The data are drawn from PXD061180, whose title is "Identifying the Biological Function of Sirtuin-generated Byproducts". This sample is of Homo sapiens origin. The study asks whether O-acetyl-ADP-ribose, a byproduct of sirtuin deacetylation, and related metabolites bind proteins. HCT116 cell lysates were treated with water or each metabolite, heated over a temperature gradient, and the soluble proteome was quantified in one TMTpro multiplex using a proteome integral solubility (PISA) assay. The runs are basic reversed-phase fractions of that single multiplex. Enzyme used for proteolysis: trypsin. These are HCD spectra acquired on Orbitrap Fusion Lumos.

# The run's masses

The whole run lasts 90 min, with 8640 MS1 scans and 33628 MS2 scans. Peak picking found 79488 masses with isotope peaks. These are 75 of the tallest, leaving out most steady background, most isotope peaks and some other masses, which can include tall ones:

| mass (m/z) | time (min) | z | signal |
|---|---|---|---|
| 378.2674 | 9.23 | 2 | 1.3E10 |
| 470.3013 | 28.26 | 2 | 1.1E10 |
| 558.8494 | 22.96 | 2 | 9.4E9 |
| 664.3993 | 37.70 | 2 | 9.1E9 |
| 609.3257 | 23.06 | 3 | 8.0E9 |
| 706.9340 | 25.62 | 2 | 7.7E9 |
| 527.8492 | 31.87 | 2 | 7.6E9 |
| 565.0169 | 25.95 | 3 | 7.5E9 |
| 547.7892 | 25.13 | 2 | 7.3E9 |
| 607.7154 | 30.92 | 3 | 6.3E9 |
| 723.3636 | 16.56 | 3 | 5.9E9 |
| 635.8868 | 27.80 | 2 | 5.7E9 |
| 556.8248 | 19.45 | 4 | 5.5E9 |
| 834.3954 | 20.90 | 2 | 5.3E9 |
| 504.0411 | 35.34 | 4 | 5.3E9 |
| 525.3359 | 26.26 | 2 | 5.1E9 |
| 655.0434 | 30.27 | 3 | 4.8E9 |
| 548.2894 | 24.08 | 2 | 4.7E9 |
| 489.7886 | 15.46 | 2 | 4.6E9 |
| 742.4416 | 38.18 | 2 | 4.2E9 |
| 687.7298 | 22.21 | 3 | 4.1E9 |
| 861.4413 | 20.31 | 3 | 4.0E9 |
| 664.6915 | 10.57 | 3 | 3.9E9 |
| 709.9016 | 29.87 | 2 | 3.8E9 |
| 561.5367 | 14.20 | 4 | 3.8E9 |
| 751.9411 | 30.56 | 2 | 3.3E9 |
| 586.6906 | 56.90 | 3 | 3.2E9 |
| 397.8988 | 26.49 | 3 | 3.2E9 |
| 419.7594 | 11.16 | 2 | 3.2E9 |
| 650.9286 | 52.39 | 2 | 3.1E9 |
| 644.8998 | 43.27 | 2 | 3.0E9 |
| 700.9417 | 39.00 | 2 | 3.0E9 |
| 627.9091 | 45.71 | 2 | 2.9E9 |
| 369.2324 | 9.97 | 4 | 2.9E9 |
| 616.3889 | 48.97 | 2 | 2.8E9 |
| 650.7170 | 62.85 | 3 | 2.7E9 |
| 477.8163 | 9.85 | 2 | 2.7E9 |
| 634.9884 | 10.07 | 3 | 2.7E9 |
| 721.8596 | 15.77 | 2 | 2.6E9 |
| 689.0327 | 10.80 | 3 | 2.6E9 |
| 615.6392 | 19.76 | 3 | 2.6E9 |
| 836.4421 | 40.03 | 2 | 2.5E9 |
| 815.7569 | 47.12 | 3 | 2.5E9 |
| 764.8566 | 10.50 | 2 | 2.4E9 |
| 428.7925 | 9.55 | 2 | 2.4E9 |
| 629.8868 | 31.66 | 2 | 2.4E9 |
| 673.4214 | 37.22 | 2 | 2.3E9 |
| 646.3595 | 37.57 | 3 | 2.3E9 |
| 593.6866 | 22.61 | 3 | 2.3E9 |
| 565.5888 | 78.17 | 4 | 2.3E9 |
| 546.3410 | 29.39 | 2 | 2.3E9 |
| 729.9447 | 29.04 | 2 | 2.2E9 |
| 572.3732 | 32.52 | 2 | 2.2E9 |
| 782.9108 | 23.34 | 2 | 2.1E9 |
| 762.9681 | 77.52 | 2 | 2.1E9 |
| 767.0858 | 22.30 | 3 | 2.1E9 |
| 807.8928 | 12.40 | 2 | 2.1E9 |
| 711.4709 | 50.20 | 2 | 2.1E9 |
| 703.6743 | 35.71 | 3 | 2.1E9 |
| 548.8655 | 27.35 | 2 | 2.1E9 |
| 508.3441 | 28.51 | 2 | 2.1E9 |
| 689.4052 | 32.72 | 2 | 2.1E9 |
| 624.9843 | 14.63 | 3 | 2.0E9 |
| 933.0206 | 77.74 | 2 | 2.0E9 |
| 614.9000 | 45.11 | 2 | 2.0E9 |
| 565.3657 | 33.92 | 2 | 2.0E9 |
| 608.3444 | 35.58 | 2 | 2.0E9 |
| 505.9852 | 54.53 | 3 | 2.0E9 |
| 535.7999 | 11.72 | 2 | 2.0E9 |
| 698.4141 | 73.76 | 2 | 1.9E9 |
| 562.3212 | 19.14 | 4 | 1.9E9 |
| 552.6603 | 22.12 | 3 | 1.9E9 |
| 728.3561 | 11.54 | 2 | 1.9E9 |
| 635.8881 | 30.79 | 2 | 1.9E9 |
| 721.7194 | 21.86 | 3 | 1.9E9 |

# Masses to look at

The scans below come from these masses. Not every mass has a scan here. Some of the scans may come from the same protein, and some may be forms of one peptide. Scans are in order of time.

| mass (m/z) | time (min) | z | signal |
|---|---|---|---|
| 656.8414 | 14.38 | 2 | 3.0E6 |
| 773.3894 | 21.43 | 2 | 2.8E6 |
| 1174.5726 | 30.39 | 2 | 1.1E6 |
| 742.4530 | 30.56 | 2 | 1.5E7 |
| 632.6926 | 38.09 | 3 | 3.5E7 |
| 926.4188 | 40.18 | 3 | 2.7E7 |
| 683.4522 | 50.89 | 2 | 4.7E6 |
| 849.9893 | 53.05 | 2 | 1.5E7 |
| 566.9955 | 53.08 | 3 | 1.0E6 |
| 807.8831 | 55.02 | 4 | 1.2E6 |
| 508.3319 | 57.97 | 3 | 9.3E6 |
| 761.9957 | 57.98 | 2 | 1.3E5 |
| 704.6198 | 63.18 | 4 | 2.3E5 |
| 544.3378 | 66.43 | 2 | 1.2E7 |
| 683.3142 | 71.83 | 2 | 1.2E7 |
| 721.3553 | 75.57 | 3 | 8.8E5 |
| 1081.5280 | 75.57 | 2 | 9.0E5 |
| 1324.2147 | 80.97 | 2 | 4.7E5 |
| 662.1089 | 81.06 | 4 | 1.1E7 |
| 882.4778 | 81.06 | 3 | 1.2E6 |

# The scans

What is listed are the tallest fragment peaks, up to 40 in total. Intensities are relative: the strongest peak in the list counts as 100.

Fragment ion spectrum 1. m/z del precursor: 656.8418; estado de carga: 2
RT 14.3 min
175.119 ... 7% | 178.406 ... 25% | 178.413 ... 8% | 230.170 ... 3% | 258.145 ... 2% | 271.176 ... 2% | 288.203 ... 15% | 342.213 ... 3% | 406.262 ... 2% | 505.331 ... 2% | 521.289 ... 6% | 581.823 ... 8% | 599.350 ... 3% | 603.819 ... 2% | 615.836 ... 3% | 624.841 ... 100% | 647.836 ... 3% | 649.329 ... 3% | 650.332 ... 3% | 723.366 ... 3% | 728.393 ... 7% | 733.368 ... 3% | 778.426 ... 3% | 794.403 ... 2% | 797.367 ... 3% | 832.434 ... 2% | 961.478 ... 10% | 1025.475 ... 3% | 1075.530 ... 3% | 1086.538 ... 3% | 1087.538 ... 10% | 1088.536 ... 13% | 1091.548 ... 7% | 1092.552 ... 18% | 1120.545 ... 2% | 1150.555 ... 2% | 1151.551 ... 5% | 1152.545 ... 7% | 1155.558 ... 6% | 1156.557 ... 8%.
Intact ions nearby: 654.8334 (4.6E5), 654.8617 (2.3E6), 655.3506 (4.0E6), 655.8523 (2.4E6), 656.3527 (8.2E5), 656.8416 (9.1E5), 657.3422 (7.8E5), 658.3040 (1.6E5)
Interpreted peaks: 175.119 (y1 +R); 288.203 (y2 +L); 406.262 (b1 +[+304.2071]-T); 521.289 (b2 +D); 650.332 (b3 +E); 797.367 (b4 +M[+15.9949]); 1025.475 (b6 +VE); 271.176 (y2-17); 599.350 (y5-64); 728.393 (y6-64); 733.368 (b4-64); 832.434 (b5-64); 961.478 (b6-64); 1120.545 (b7-18); 624.841 (p-64^2+); 647.836 (p-18^2+)
Call: [+304.2071]-TDEM[+15.9949]VELR 90%

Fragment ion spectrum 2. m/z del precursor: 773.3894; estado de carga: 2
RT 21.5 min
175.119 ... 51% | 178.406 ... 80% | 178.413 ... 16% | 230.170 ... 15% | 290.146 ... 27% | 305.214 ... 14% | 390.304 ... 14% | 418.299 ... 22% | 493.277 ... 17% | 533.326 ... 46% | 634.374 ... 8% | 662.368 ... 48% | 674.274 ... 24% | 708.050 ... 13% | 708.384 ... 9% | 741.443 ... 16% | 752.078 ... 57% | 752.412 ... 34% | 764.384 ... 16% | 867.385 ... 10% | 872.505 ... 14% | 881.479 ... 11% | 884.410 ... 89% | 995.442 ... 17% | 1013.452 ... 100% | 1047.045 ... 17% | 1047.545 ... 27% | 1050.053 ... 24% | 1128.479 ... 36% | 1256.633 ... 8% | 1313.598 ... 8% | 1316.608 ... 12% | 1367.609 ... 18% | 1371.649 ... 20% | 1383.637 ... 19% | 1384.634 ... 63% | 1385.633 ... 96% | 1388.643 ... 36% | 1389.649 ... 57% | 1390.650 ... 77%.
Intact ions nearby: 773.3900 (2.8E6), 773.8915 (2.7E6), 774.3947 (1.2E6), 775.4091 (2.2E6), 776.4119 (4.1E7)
Interpreted peaks: 175.119 (y1 +R); 290.146 (y2 +D); 674.274 (y6); 884.410 (y8 +PL); 1013.452 (y9 +E); 1128.479 (y10 +D); 418.299 (b1 +[+304.2071]-I); 533.326 (b2 +D); 662.368 (b3 +E); 872.505 (b5 +PL); 1256.633 (b9); 1371.649 (b10 +D); 867.385 (y8-17); 995.442 (y9-18); 390.304 (a1); 634.374 (a3); 764.384 (p-18^2+); 305.214 (whole tag)
Call: [+304.2071]-IDEPLEGS[-18.0106]EDR 30%; [+304.2071]-IDEPLEGSE[-18.0106]DR 25%; [+304.2071]-IDEPLE[-18.0106]GSEDR 25%

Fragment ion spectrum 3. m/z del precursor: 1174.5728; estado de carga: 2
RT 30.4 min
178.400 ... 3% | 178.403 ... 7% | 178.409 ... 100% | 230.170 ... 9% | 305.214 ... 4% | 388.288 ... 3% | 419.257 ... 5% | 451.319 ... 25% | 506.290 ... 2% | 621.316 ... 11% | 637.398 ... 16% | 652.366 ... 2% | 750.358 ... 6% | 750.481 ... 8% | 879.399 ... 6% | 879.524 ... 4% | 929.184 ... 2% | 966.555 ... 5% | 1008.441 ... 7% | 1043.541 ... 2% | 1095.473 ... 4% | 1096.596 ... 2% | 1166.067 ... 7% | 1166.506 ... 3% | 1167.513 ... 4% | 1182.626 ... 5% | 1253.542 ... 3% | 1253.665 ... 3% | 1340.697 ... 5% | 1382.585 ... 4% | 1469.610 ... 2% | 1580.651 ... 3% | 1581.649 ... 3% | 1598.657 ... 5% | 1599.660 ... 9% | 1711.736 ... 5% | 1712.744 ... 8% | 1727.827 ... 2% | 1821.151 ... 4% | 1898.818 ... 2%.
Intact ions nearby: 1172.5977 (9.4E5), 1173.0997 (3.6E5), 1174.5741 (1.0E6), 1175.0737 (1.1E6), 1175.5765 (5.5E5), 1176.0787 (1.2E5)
Interpreted peaks: 451.319 (y1 +K[+304.2071]); 637.398 (y2 +W); 750.481 (y3 +L); 879.524 (y4 +E); 966.555 (y5 +S); 1182.626 (y7 +SE); 1253.665 (y8 +A); 1340.697 (y9 +S); 1727.827 (y12 +EEE); 419.257 (b1 +[+304.2071]-N); 506.290 (b2 +S); 621.316 (b3 +D); 750.358 (b4 +E); 879.399 (b5 +E); 1008.441 (b6 +E); 1095.473 (b7 +S); 1166.506 (b8 +A); 1253.542 (b9 +S); 1382.585 (b10 +E); 1469.610 (b11 +S); 1598.657 (b12 +E); 1711.736 (b13 +L); 1580.651 (b12-18); 1166.067 (p-17^2+); 305.214 (whole tag); 1167.513 (b8 iso1); 1581.649 (b12-18 iso1); 1599.660 (b12 iso1); 1712.744 (b13 iso1)
Call: [+304.2071]-NSDEEESASESELWK[+304.2071] 99%

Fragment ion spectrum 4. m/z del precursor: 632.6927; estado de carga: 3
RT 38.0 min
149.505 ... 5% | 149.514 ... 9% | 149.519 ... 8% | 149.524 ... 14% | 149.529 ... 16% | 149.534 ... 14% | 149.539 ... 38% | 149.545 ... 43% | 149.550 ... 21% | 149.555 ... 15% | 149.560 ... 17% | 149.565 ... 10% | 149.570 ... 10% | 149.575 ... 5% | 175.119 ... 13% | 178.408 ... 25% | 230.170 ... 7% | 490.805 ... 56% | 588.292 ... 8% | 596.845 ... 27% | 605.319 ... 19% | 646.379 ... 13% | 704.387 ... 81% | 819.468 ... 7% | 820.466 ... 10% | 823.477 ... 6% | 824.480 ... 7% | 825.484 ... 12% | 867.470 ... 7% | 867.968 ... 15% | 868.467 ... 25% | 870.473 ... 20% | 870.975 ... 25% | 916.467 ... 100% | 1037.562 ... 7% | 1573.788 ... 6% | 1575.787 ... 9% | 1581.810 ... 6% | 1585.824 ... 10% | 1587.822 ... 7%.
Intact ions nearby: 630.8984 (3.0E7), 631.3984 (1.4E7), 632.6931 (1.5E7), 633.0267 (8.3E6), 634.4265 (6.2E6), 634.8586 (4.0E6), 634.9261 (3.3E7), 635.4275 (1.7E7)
Interpreted peaks: 175.119 (y1 +R); 605.319 (y4 +PFW); 704.387 (y5 +V); 916.467 (y7 +PD); 490.805 (b3^2+ +[+304.2071]-K[+304.2071]QD); 596.845 (b5^2+ +PD); 646.379 (b6^2+ +V); 588.292 (y4-17)
Call: [+304.2071]-K[+304.2071]QDPDVPFWR 90%

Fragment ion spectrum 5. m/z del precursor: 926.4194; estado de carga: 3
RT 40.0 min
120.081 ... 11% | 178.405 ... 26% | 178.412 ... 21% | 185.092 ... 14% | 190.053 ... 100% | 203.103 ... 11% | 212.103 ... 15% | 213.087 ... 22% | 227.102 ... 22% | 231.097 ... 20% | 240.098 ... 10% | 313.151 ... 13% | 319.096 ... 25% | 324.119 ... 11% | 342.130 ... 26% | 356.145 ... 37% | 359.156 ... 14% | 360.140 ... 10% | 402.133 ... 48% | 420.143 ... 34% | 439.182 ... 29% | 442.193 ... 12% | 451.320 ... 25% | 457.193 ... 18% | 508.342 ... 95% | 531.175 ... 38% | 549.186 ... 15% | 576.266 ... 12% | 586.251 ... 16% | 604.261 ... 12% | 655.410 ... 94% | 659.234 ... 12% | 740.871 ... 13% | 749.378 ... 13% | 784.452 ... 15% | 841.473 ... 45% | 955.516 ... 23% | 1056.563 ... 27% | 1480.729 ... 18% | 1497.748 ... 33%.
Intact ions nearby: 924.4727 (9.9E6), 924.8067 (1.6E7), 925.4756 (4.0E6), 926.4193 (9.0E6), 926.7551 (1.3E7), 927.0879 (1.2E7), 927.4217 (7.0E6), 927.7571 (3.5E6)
Interpreted peaks: 451.320 (y1 +K[+304.2071]); 508.342 (y2 +G); 655.410 (y3 +F); 784.452 (y4 +E); 841.473 (y5 +G); 955.516 (y6 +N); 1056.563 (y7 +T); 1497.748 (y11); 749.378 (y11^2+); 190.053 (b1 +[+42.0106]-M[+15.9949]); 319.096 (b2 +E); 420.143 (b3 +T); 549.186 (b4 +E); 1480.729 (y11-17); 740.871 (y11-17^2+); 356.145 (b3-64); 402.133 (b3-18); 531.175 (b4-18); 659.234 (b5-18); 203.103 (int. ET-28); 212.103 (int. PN); 213.087 (int. ET-18); 227.102 (int. PE); 231.097 (int. ET); 313.151 (int. PNT); 342.130 (int. ETE-18); 359.156 (int. TEQ); 360.140 (int. ETE); 442.193 (int. PNTE); 457.193 (int. PEET); 604.261 (int. PEETF); 120.081 (F immonium)
Call: [+42.0106]-M[+15.9949]ETEQPEETFPNTETNGEFGK[+304.2071] 99%

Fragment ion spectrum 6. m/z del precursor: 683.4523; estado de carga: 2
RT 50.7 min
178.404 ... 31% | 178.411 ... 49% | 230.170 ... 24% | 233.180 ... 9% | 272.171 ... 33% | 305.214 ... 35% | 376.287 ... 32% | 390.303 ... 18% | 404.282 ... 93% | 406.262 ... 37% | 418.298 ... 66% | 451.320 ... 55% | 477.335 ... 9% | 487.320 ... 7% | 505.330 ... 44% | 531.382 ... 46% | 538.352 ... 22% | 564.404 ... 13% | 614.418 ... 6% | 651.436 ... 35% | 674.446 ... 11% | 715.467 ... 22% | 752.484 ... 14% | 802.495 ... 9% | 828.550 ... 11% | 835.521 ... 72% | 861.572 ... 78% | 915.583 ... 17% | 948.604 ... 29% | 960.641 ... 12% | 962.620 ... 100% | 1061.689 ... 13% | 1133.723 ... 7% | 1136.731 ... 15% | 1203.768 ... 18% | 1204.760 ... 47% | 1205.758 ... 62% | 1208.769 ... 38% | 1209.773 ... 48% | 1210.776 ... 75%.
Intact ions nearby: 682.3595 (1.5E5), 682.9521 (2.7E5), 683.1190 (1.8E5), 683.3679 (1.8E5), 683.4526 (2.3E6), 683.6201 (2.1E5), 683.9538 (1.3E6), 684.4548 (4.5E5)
Interpreted peaks: 451.320 (y1 +K[+304.2071]); 538.352 (y2 +S); 651.436 (y3 +L); 861.572 (y5 +PL); 960.641 (y6 +V); 406.262 (b1 +[+304.2071]-T); 505.330 (b2 +V); 715.467 (b4 +PL); 828.550 (b5 +L); 915.583 (b6 +S); 487.320 (b2-18); 477.335 (a2); 674.446 (p-18^2+); 305.214 (whole tag)
Call: [+304.2071]-TVPLLSK[+304.2071] 95%

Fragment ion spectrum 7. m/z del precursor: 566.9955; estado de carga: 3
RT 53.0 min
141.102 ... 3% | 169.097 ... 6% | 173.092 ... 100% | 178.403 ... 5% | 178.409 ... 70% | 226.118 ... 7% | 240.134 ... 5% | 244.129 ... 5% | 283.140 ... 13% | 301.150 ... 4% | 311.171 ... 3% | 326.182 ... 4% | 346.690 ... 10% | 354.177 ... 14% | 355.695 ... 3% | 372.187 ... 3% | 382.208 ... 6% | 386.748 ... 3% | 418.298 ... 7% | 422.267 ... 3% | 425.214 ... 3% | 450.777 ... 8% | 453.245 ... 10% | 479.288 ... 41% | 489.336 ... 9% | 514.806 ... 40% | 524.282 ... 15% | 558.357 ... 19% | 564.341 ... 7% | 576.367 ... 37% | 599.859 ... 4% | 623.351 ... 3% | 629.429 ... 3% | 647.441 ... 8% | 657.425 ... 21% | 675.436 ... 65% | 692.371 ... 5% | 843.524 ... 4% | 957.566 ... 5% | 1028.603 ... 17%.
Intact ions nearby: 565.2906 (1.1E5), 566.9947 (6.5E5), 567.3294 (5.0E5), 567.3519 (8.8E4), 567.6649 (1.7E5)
Interpreted peaks: 173.092 (y2 +PG); 244.129 (y3 +A); 418.298 (b1 +[+304.2071]-L); 489.336 (b2 +A); 576.367 (b3 +S); 675.436 (b4 +V); 843.524 (b6 +PA); 957.566 (b8 +GG); 1028.603 (b9 +A); 226.118 (y3-18); 558.357 (b3-18); 657.425 (b4-18); 647.441 (a4); 141.102 (int. PA-28); 169.097 (int. PA); 240.134 (int. AAP); 283.140 (int. PAGG); 354.177 (int. PAGGA); 453.245 (int. PAGGAV)
Call: [+304.2071]-LASVPAGGAVAVSAAPG 99%

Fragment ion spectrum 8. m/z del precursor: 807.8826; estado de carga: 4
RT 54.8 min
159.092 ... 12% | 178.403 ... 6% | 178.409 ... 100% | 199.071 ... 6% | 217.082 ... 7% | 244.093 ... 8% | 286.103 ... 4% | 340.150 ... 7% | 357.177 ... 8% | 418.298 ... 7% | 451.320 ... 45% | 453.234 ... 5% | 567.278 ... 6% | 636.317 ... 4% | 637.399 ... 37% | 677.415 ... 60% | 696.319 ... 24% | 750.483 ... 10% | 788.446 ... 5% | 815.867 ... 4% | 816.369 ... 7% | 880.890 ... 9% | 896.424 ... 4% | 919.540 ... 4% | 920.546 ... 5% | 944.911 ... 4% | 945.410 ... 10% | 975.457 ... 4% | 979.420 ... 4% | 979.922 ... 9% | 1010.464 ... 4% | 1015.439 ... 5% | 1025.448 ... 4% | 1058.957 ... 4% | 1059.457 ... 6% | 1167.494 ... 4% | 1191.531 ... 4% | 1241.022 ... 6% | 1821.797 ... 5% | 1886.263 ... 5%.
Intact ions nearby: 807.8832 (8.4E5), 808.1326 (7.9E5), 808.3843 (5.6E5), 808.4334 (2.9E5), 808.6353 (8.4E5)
Against scan 3, the neutral mass is about 880.37 Da heavier. The peaks in common include that scan's y1, y2 and y3.
Interpreted peaks: 451.320 (y1 +K[+304.2071]); 637.399 (y2 +W); 750.483 (y3 +L); 636.317 (b3 +[+304.2071]-SED); 815.867 (b11^2+); 944.911 (b13^2+ +EE); 979.420 (b14-18^2+); 979.922 (b14-17^2+); 1015.439 (b15-17^2+); 1058.957 (b16-17^2+); 159.092 (W immonium); 816.369 (b11^2+ iso1); 1059.457 (b16-17^2+ iso1)
Call: [+304.2071]-SEDS[+79.9663]LLRNSDEEESASESELWK[+304.2071] 60%; [+304.2071]-SEDSLLRNS[+79.9663]DEEESASESELWK[+304.2071] 20%

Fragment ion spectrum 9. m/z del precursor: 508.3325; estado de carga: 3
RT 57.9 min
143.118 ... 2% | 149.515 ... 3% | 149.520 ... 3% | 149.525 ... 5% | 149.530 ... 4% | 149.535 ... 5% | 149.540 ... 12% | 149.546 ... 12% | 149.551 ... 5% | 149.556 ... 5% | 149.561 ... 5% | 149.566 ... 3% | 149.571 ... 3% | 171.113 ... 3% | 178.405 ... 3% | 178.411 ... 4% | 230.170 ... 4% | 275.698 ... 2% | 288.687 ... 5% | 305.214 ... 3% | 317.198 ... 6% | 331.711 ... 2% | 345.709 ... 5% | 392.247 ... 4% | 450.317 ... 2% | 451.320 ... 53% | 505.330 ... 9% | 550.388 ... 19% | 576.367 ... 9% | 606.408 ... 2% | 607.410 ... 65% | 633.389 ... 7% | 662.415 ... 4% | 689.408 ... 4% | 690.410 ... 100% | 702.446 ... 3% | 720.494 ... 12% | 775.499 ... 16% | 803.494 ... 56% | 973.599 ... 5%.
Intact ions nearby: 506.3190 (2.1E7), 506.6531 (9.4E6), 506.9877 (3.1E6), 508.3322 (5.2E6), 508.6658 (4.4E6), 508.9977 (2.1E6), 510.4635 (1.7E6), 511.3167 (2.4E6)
Interpreted peaks: 451.320 (y1 +K[+304.2071]); 550.388 (y2 +V); 275.698 (y2^2+); 607.410 (y3 +G); 720.494 (y4 +I); 392.247 (b1 +[+304.2071]-S); 505.330 (b2 +L); 576.367 (b3 +A); 633.389 (b4 +G); 690.410 (b5 +G); 803.494 (b6 +I); 973.599 (b8 +IG); 662.415 (a5); 775.499 (a6); 143.118 (int. GI-28); 171.113 (int. GI); 305.214 (whole tag)
Call: [+304.2071]-SLAGGIIGVK[+304.2071] 99%

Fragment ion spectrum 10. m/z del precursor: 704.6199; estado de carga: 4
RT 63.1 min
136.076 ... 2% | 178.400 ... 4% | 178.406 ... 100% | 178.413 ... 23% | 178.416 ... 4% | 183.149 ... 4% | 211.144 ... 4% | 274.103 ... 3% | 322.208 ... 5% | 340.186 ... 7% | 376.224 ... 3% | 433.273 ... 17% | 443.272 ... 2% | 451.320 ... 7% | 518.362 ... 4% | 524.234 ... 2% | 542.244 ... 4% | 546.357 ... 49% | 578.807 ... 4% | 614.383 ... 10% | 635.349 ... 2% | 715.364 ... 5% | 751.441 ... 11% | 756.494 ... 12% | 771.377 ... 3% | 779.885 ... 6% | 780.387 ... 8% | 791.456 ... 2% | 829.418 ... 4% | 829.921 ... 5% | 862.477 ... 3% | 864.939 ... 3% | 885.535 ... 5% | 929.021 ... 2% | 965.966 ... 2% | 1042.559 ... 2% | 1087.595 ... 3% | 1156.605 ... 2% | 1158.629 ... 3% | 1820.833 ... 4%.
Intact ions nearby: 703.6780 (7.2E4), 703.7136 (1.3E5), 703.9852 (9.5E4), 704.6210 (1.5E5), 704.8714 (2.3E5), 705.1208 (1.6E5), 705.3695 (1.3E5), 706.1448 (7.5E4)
Interpreted peaks: 451.320 (y1 +K[+304.2071]); 614.383 (y2 +Y); 751.441 (y3 +H); 376.224 (y3^2+); 1042.559 (y5 +YQ); 1156.605 (y6 +N); 578.807 (y6^2+); 635.349 (y7^2+ +L); 715.364 (y8^2+ +C[+57.0215]); 779.885 (y9^2+ +E); 829.418 (y10^2+ +V); 864.939 (y11^2+ +A); 965.966 (y13^2+ +SD); 433.273 (b1 +[+304.2071]-Q); 546.357 (b2 +L); 756.494 (b4 +PL); 885.535 (b5 +E); 1087.595 (b7 +SD); 1158.629 (b8 +A); 862.477 (y4-17); 771.377 (y9-17^2+); 518.362 (a2); 183.149 (int. LP-28); 211.144 (int. LP); 274.103 (int. SDA); 340.186 (int. PLE); 542.244 (int. PLESD); 136.076 (Y immonium); 780.387 (y9^2+ iso1); 829.921 (y10^2+ iso1)
Call: [+304.2071]-QLPLESDAVEC[+57.0215]LNYQHYK[+304.2071] 99%

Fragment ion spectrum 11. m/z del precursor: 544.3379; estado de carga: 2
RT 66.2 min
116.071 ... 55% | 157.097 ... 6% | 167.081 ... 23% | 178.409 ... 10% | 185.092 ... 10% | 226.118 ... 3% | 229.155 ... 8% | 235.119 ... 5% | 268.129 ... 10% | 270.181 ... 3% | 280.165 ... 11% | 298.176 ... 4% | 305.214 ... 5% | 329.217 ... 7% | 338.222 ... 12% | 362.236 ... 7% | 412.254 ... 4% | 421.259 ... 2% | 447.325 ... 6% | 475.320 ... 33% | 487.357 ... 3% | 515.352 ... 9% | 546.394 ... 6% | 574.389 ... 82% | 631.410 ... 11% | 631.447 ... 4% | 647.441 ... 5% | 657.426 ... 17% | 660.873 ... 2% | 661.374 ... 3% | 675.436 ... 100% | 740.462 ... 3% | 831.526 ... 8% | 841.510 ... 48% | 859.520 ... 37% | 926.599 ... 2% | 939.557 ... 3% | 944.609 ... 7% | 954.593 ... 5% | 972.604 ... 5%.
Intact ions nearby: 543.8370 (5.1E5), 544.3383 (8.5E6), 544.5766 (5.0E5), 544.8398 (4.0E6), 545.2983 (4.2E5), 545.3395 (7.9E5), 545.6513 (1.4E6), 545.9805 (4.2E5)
Interpreted peaks: 116.071 (y1 +P); 229.155 (y2 +L); 362.236 (b1 +[+304.2071]-G); 475.320 (b2 +L); 574.389 (b3 +V); 675.436 (b4 +T); 859.520 (b6 +PS); 972.604 (b7 +L); 298.176 (y3-18); 657.426 (b4-18); 841.510 (b6-18); 954.593 (b7-18); 447.325 (a2); 546.394 (a3); 647.441 (a4); 831.526 (a6); 944.609 (a7); 157.097 (int. PS-28); 167.081 (int. PS-18); 185.092 (int. PS); 305.214 (whole tag)
Call: [+304.2071]-GLVTPSLP 99%

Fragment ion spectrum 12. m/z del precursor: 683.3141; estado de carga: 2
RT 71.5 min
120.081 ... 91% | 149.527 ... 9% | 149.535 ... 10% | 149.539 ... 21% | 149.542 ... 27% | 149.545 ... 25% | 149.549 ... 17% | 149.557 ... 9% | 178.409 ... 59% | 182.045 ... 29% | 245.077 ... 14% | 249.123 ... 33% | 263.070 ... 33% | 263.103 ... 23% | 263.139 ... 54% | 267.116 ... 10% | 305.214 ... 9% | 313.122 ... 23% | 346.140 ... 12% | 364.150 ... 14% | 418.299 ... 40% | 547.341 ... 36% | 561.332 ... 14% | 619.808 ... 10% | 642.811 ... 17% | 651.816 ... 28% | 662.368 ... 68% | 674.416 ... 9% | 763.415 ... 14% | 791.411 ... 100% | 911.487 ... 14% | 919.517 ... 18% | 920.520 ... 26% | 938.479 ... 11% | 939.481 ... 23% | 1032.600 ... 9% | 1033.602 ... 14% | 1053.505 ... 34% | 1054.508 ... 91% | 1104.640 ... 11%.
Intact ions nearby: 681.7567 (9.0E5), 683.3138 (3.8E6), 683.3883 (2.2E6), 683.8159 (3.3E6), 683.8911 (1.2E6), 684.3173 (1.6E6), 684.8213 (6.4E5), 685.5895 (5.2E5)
Interpreted peaks: 313.122 (y2 +M[+15.9949]F); 418.299 (b1 +[+304.2071]-L); 547.341 (b2 +E); 662.368 (b3 +D); 791.411 (b4 +E); 938.479 (b5 +F); 1053.505 (b6 +D); 249.123 (y2-64); 364.150 (y3-64); 763.415 (a4); 120.081 (F immonium); 305.214 (whole tag)
Call: [+304.2071]-LEDEFDM[+15.9949]F 99%

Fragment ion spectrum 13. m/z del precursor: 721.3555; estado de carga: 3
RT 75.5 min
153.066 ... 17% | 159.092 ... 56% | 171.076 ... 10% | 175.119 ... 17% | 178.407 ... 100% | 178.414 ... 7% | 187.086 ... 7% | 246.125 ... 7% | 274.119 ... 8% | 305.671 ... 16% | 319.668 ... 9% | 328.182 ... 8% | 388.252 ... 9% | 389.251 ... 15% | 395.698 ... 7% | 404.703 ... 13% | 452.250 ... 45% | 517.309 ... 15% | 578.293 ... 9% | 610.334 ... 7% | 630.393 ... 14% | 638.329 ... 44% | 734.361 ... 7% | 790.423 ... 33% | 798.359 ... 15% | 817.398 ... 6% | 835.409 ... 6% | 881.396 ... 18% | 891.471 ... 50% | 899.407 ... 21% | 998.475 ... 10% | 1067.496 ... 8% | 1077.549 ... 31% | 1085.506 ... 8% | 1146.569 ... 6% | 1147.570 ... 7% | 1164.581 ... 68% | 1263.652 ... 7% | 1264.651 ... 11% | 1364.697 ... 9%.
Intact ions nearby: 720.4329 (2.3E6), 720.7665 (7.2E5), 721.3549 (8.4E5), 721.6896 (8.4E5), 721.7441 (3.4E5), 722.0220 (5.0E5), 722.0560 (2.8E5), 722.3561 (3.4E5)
Interpreted peaks: 175.119 (y1 +R); 389.251 (y3 +TI); 517.309 (y4 +Q); 630.393 (y5 +L); 790.423 (y6 +C[+57.0215]); 891.471 (y7 +T); 1077.549 (y8 +W); 1164.581 (y9 +S); 1263.652 (y10 +V); 1364.697 (y11 +T); 452.250 (b1 +[+304.2071]-M[+15.9949]); 638.329 (b2 +W); 798.359 (b3 +C[+57.0215]); 899.407 (b4 +T); 998.475 (b5 +V); 1085.506 (b6 +S); 1146.569 (y9-18); 734.361 (b3-64); 835.409 (b4-64); 881.396 (b4-18); 1067.496 (b6-18); 610.334 (a2); 246.125 (int. SW-28); 274.119 (int. SW); 159.092 (W immonium); 1147.570 (y9-18 iso1)
Call: [+304.2071]-M[+15.9949]WC[+57.0215]TVSWTC[+57.0215]LQTIR 99%

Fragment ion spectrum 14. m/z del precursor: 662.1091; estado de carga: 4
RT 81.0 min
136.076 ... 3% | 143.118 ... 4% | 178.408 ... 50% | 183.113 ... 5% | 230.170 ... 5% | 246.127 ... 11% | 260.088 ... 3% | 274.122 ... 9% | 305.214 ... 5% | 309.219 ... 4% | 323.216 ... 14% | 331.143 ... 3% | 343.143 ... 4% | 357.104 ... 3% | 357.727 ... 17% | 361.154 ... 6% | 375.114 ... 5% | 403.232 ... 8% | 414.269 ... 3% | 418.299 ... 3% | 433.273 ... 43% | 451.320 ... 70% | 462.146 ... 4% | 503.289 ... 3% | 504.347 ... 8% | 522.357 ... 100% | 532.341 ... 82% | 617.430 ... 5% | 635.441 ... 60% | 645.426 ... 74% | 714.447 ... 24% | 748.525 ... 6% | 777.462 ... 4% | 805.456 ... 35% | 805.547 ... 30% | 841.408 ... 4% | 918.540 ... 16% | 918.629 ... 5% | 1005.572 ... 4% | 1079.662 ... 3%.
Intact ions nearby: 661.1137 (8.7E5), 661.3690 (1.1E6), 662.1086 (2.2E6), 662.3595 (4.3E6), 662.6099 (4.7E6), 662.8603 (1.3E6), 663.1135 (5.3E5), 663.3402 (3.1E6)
Interpreted peaks: 451.320 (y1 +K[+304.2071]); 522.357 (y2 +A); 635.441 (y3 +L); 748.525 (y4 +I); 805.547 (y5 +G); 918.629 (y6 +I); 433.273 (b1 +[+304.2071]-Q); 532.341 (b2 +V); 645.426 (b3 +I); 805.456 (b4 +C[+57.0215]); 918.540 (b5 +L); 1005.572 (b6 +S); 504.347 (a2); 617.430 (a3); 777.462 (a4); 246.127 (int. IC[+57.0215]-28); 260.088 (int. SGD); 274.122 (int. IC[+57.0215]); 331.143 (int. C[+57.0215]IG); 343.143 (int. C[+57.0215]LS-18); 361.154 (int. C[+57.0215]LS); 375.114 (int. SGDD); 305.214 (whole tag)
Call: [+304.2071]-QVIC[+57.0215]LSGDDSSTC[+57.0215]IGILAK[+304.2071] 99%

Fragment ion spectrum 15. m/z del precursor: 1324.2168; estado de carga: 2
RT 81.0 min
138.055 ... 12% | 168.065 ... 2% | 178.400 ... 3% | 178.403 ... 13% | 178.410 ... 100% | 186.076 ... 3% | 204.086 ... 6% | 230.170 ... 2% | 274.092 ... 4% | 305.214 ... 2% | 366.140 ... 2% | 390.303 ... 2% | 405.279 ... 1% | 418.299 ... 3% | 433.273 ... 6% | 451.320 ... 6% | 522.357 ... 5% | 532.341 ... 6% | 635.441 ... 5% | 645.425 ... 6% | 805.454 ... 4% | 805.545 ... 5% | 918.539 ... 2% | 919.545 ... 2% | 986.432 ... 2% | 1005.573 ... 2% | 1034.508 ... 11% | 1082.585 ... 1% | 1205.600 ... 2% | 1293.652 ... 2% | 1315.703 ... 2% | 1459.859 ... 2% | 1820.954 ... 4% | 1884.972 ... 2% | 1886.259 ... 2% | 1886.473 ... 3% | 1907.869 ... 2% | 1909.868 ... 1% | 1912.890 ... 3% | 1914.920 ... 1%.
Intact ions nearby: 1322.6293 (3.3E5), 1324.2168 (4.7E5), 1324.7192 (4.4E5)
Interpreted peaks: 451.320 (y1 +K[+304.2071]); 522.357 (y2 +A); 635.441 (y3 +L); 805.545 (y5 +GI); 433.273 (b1 +[+304.2071]-Q); 532.341 (b2 +V); 645.425 (b3 +I); 805.454 (b4 +C[+57.0215]); 918.539 (b5 +L); 1005.573 (b6 +S); 405.279 (a1); 305.214 (whole tag); 919.545 (b5 iso1)
Call: [+304.2071]-QVIC[+57.0215]LSGDDSSTC[+57.0215]IGILAK[+304.2071] isolated at M+2 99%

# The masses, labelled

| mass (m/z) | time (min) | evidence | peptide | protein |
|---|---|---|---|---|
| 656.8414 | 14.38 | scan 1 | [+304.2071]-TDEM[+15.9949]VELR | HNRNPK |
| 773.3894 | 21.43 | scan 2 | [+304.2071]-IDEPLEGS[-18.0106]EDR (site uncertain) | HNRNPK |
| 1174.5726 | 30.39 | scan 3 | [+304.2071]-NSDEEESASESELWK[+304.2071] | FRA10AC1 |
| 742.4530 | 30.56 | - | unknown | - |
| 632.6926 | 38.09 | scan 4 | [+304.2071]-K[+304.2071]QDPDVPFWR | EDC4 |
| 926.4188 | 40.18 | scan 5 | [+42.0106]-M[+15.9949]ETEQPEETFPNTETNGEFGK[+304.2071] | HNRNPK |
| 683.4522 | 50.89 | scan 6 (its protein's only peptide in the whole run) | [+304.2071]-TVPLLSK[+304.2071] | RACGAP1 (rests on one peptide) |
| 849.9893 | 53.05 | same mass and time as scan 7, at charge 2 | [+304.2071]-LASVPAGGAVAVSAAPG | RPLP2 |
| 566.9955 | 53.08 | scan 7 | [+304.2071]-LASVPAGGAVAVSAAPG | RPLP2 |
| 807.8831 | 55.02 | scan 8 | [+304.2071]-SEDS[+79.9663]LLRNSDEEESASESELWK[+304.2071] (site uncertain) | FRA10AC1 |
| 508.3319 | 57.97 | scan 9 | [+304.2071]-SLAGGIIGVK[+304.2071] | HNRNPK |
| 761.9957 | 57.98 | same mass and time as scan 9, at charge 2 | [+304.2071]-SLAGGIIGVK[+304.2071] | HNRNPK |
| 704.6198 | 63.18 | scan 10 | [+304.2071]-QLPLESDAVEC[+57.0215]LNYQHYK[+304.2071] | HNRNPK |
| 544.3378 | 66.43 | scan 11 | [+304.2071]-GLVTPSLP | EDC4 |
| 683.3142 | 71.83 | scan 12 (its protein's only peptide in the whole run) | [+304.2071]-LEDEFDM[+15.9949]F | TOM1 (rests on one peptide) |
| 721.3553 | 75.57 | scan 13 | [+304.2071]-M[+15.9949]WC[+57.0215]TVSWTC[+57.0215]LQTIR | EDC4 |
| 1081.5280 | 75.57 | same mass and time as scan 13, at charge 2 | [+304.2071]-M[+15.9949]WC[+57.0215]TVSWTC[+57.0215]LQTIR | EDC4 |
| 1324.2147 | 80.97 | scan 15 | [+304.2071]-QVIC[+57.0215]LSGDDSSTC[+57.0215]IGILAK[+304.2071] isolated at M+2 | EDC4 |
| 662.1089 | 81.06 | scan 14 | [+304.2071]-QVIC[+57.0215]LSGDDSSTC[+57.0215]IGILAK[+304.2071] | EDC4 |
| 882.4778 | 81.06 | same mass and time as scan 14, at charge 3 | [+304.2071]-QVIC[+57.0215]LSGDDSSTC[+57.0215]IGILAK[+304.2071] | EDC4 |

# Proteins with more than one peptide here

- Scans 1, 2, 5, 9 and 10: 5 peptides of Heterogeneous nuclear ribonucleoprotein K (HNRNPK, P61978). These scans cover residues 1-21, 39-46, 122-139, 154-163 and 423-433 of its 463 residues.
- Scans 3 and 8: 2 peptides of Protein FRA10AC1 (FRA10AC1, Q70Z53). These scans cover residues 270-291 of its 315 residues.
- Scans 4, 11, 13, 14 and 15: 4 peptides of Enhancer of mRNA-decapping protein 4 (EDC4, Q6P2E9). These scans cover residues 78-96, 359-368, 382-395 and 1394-1401 of its 1401 residues.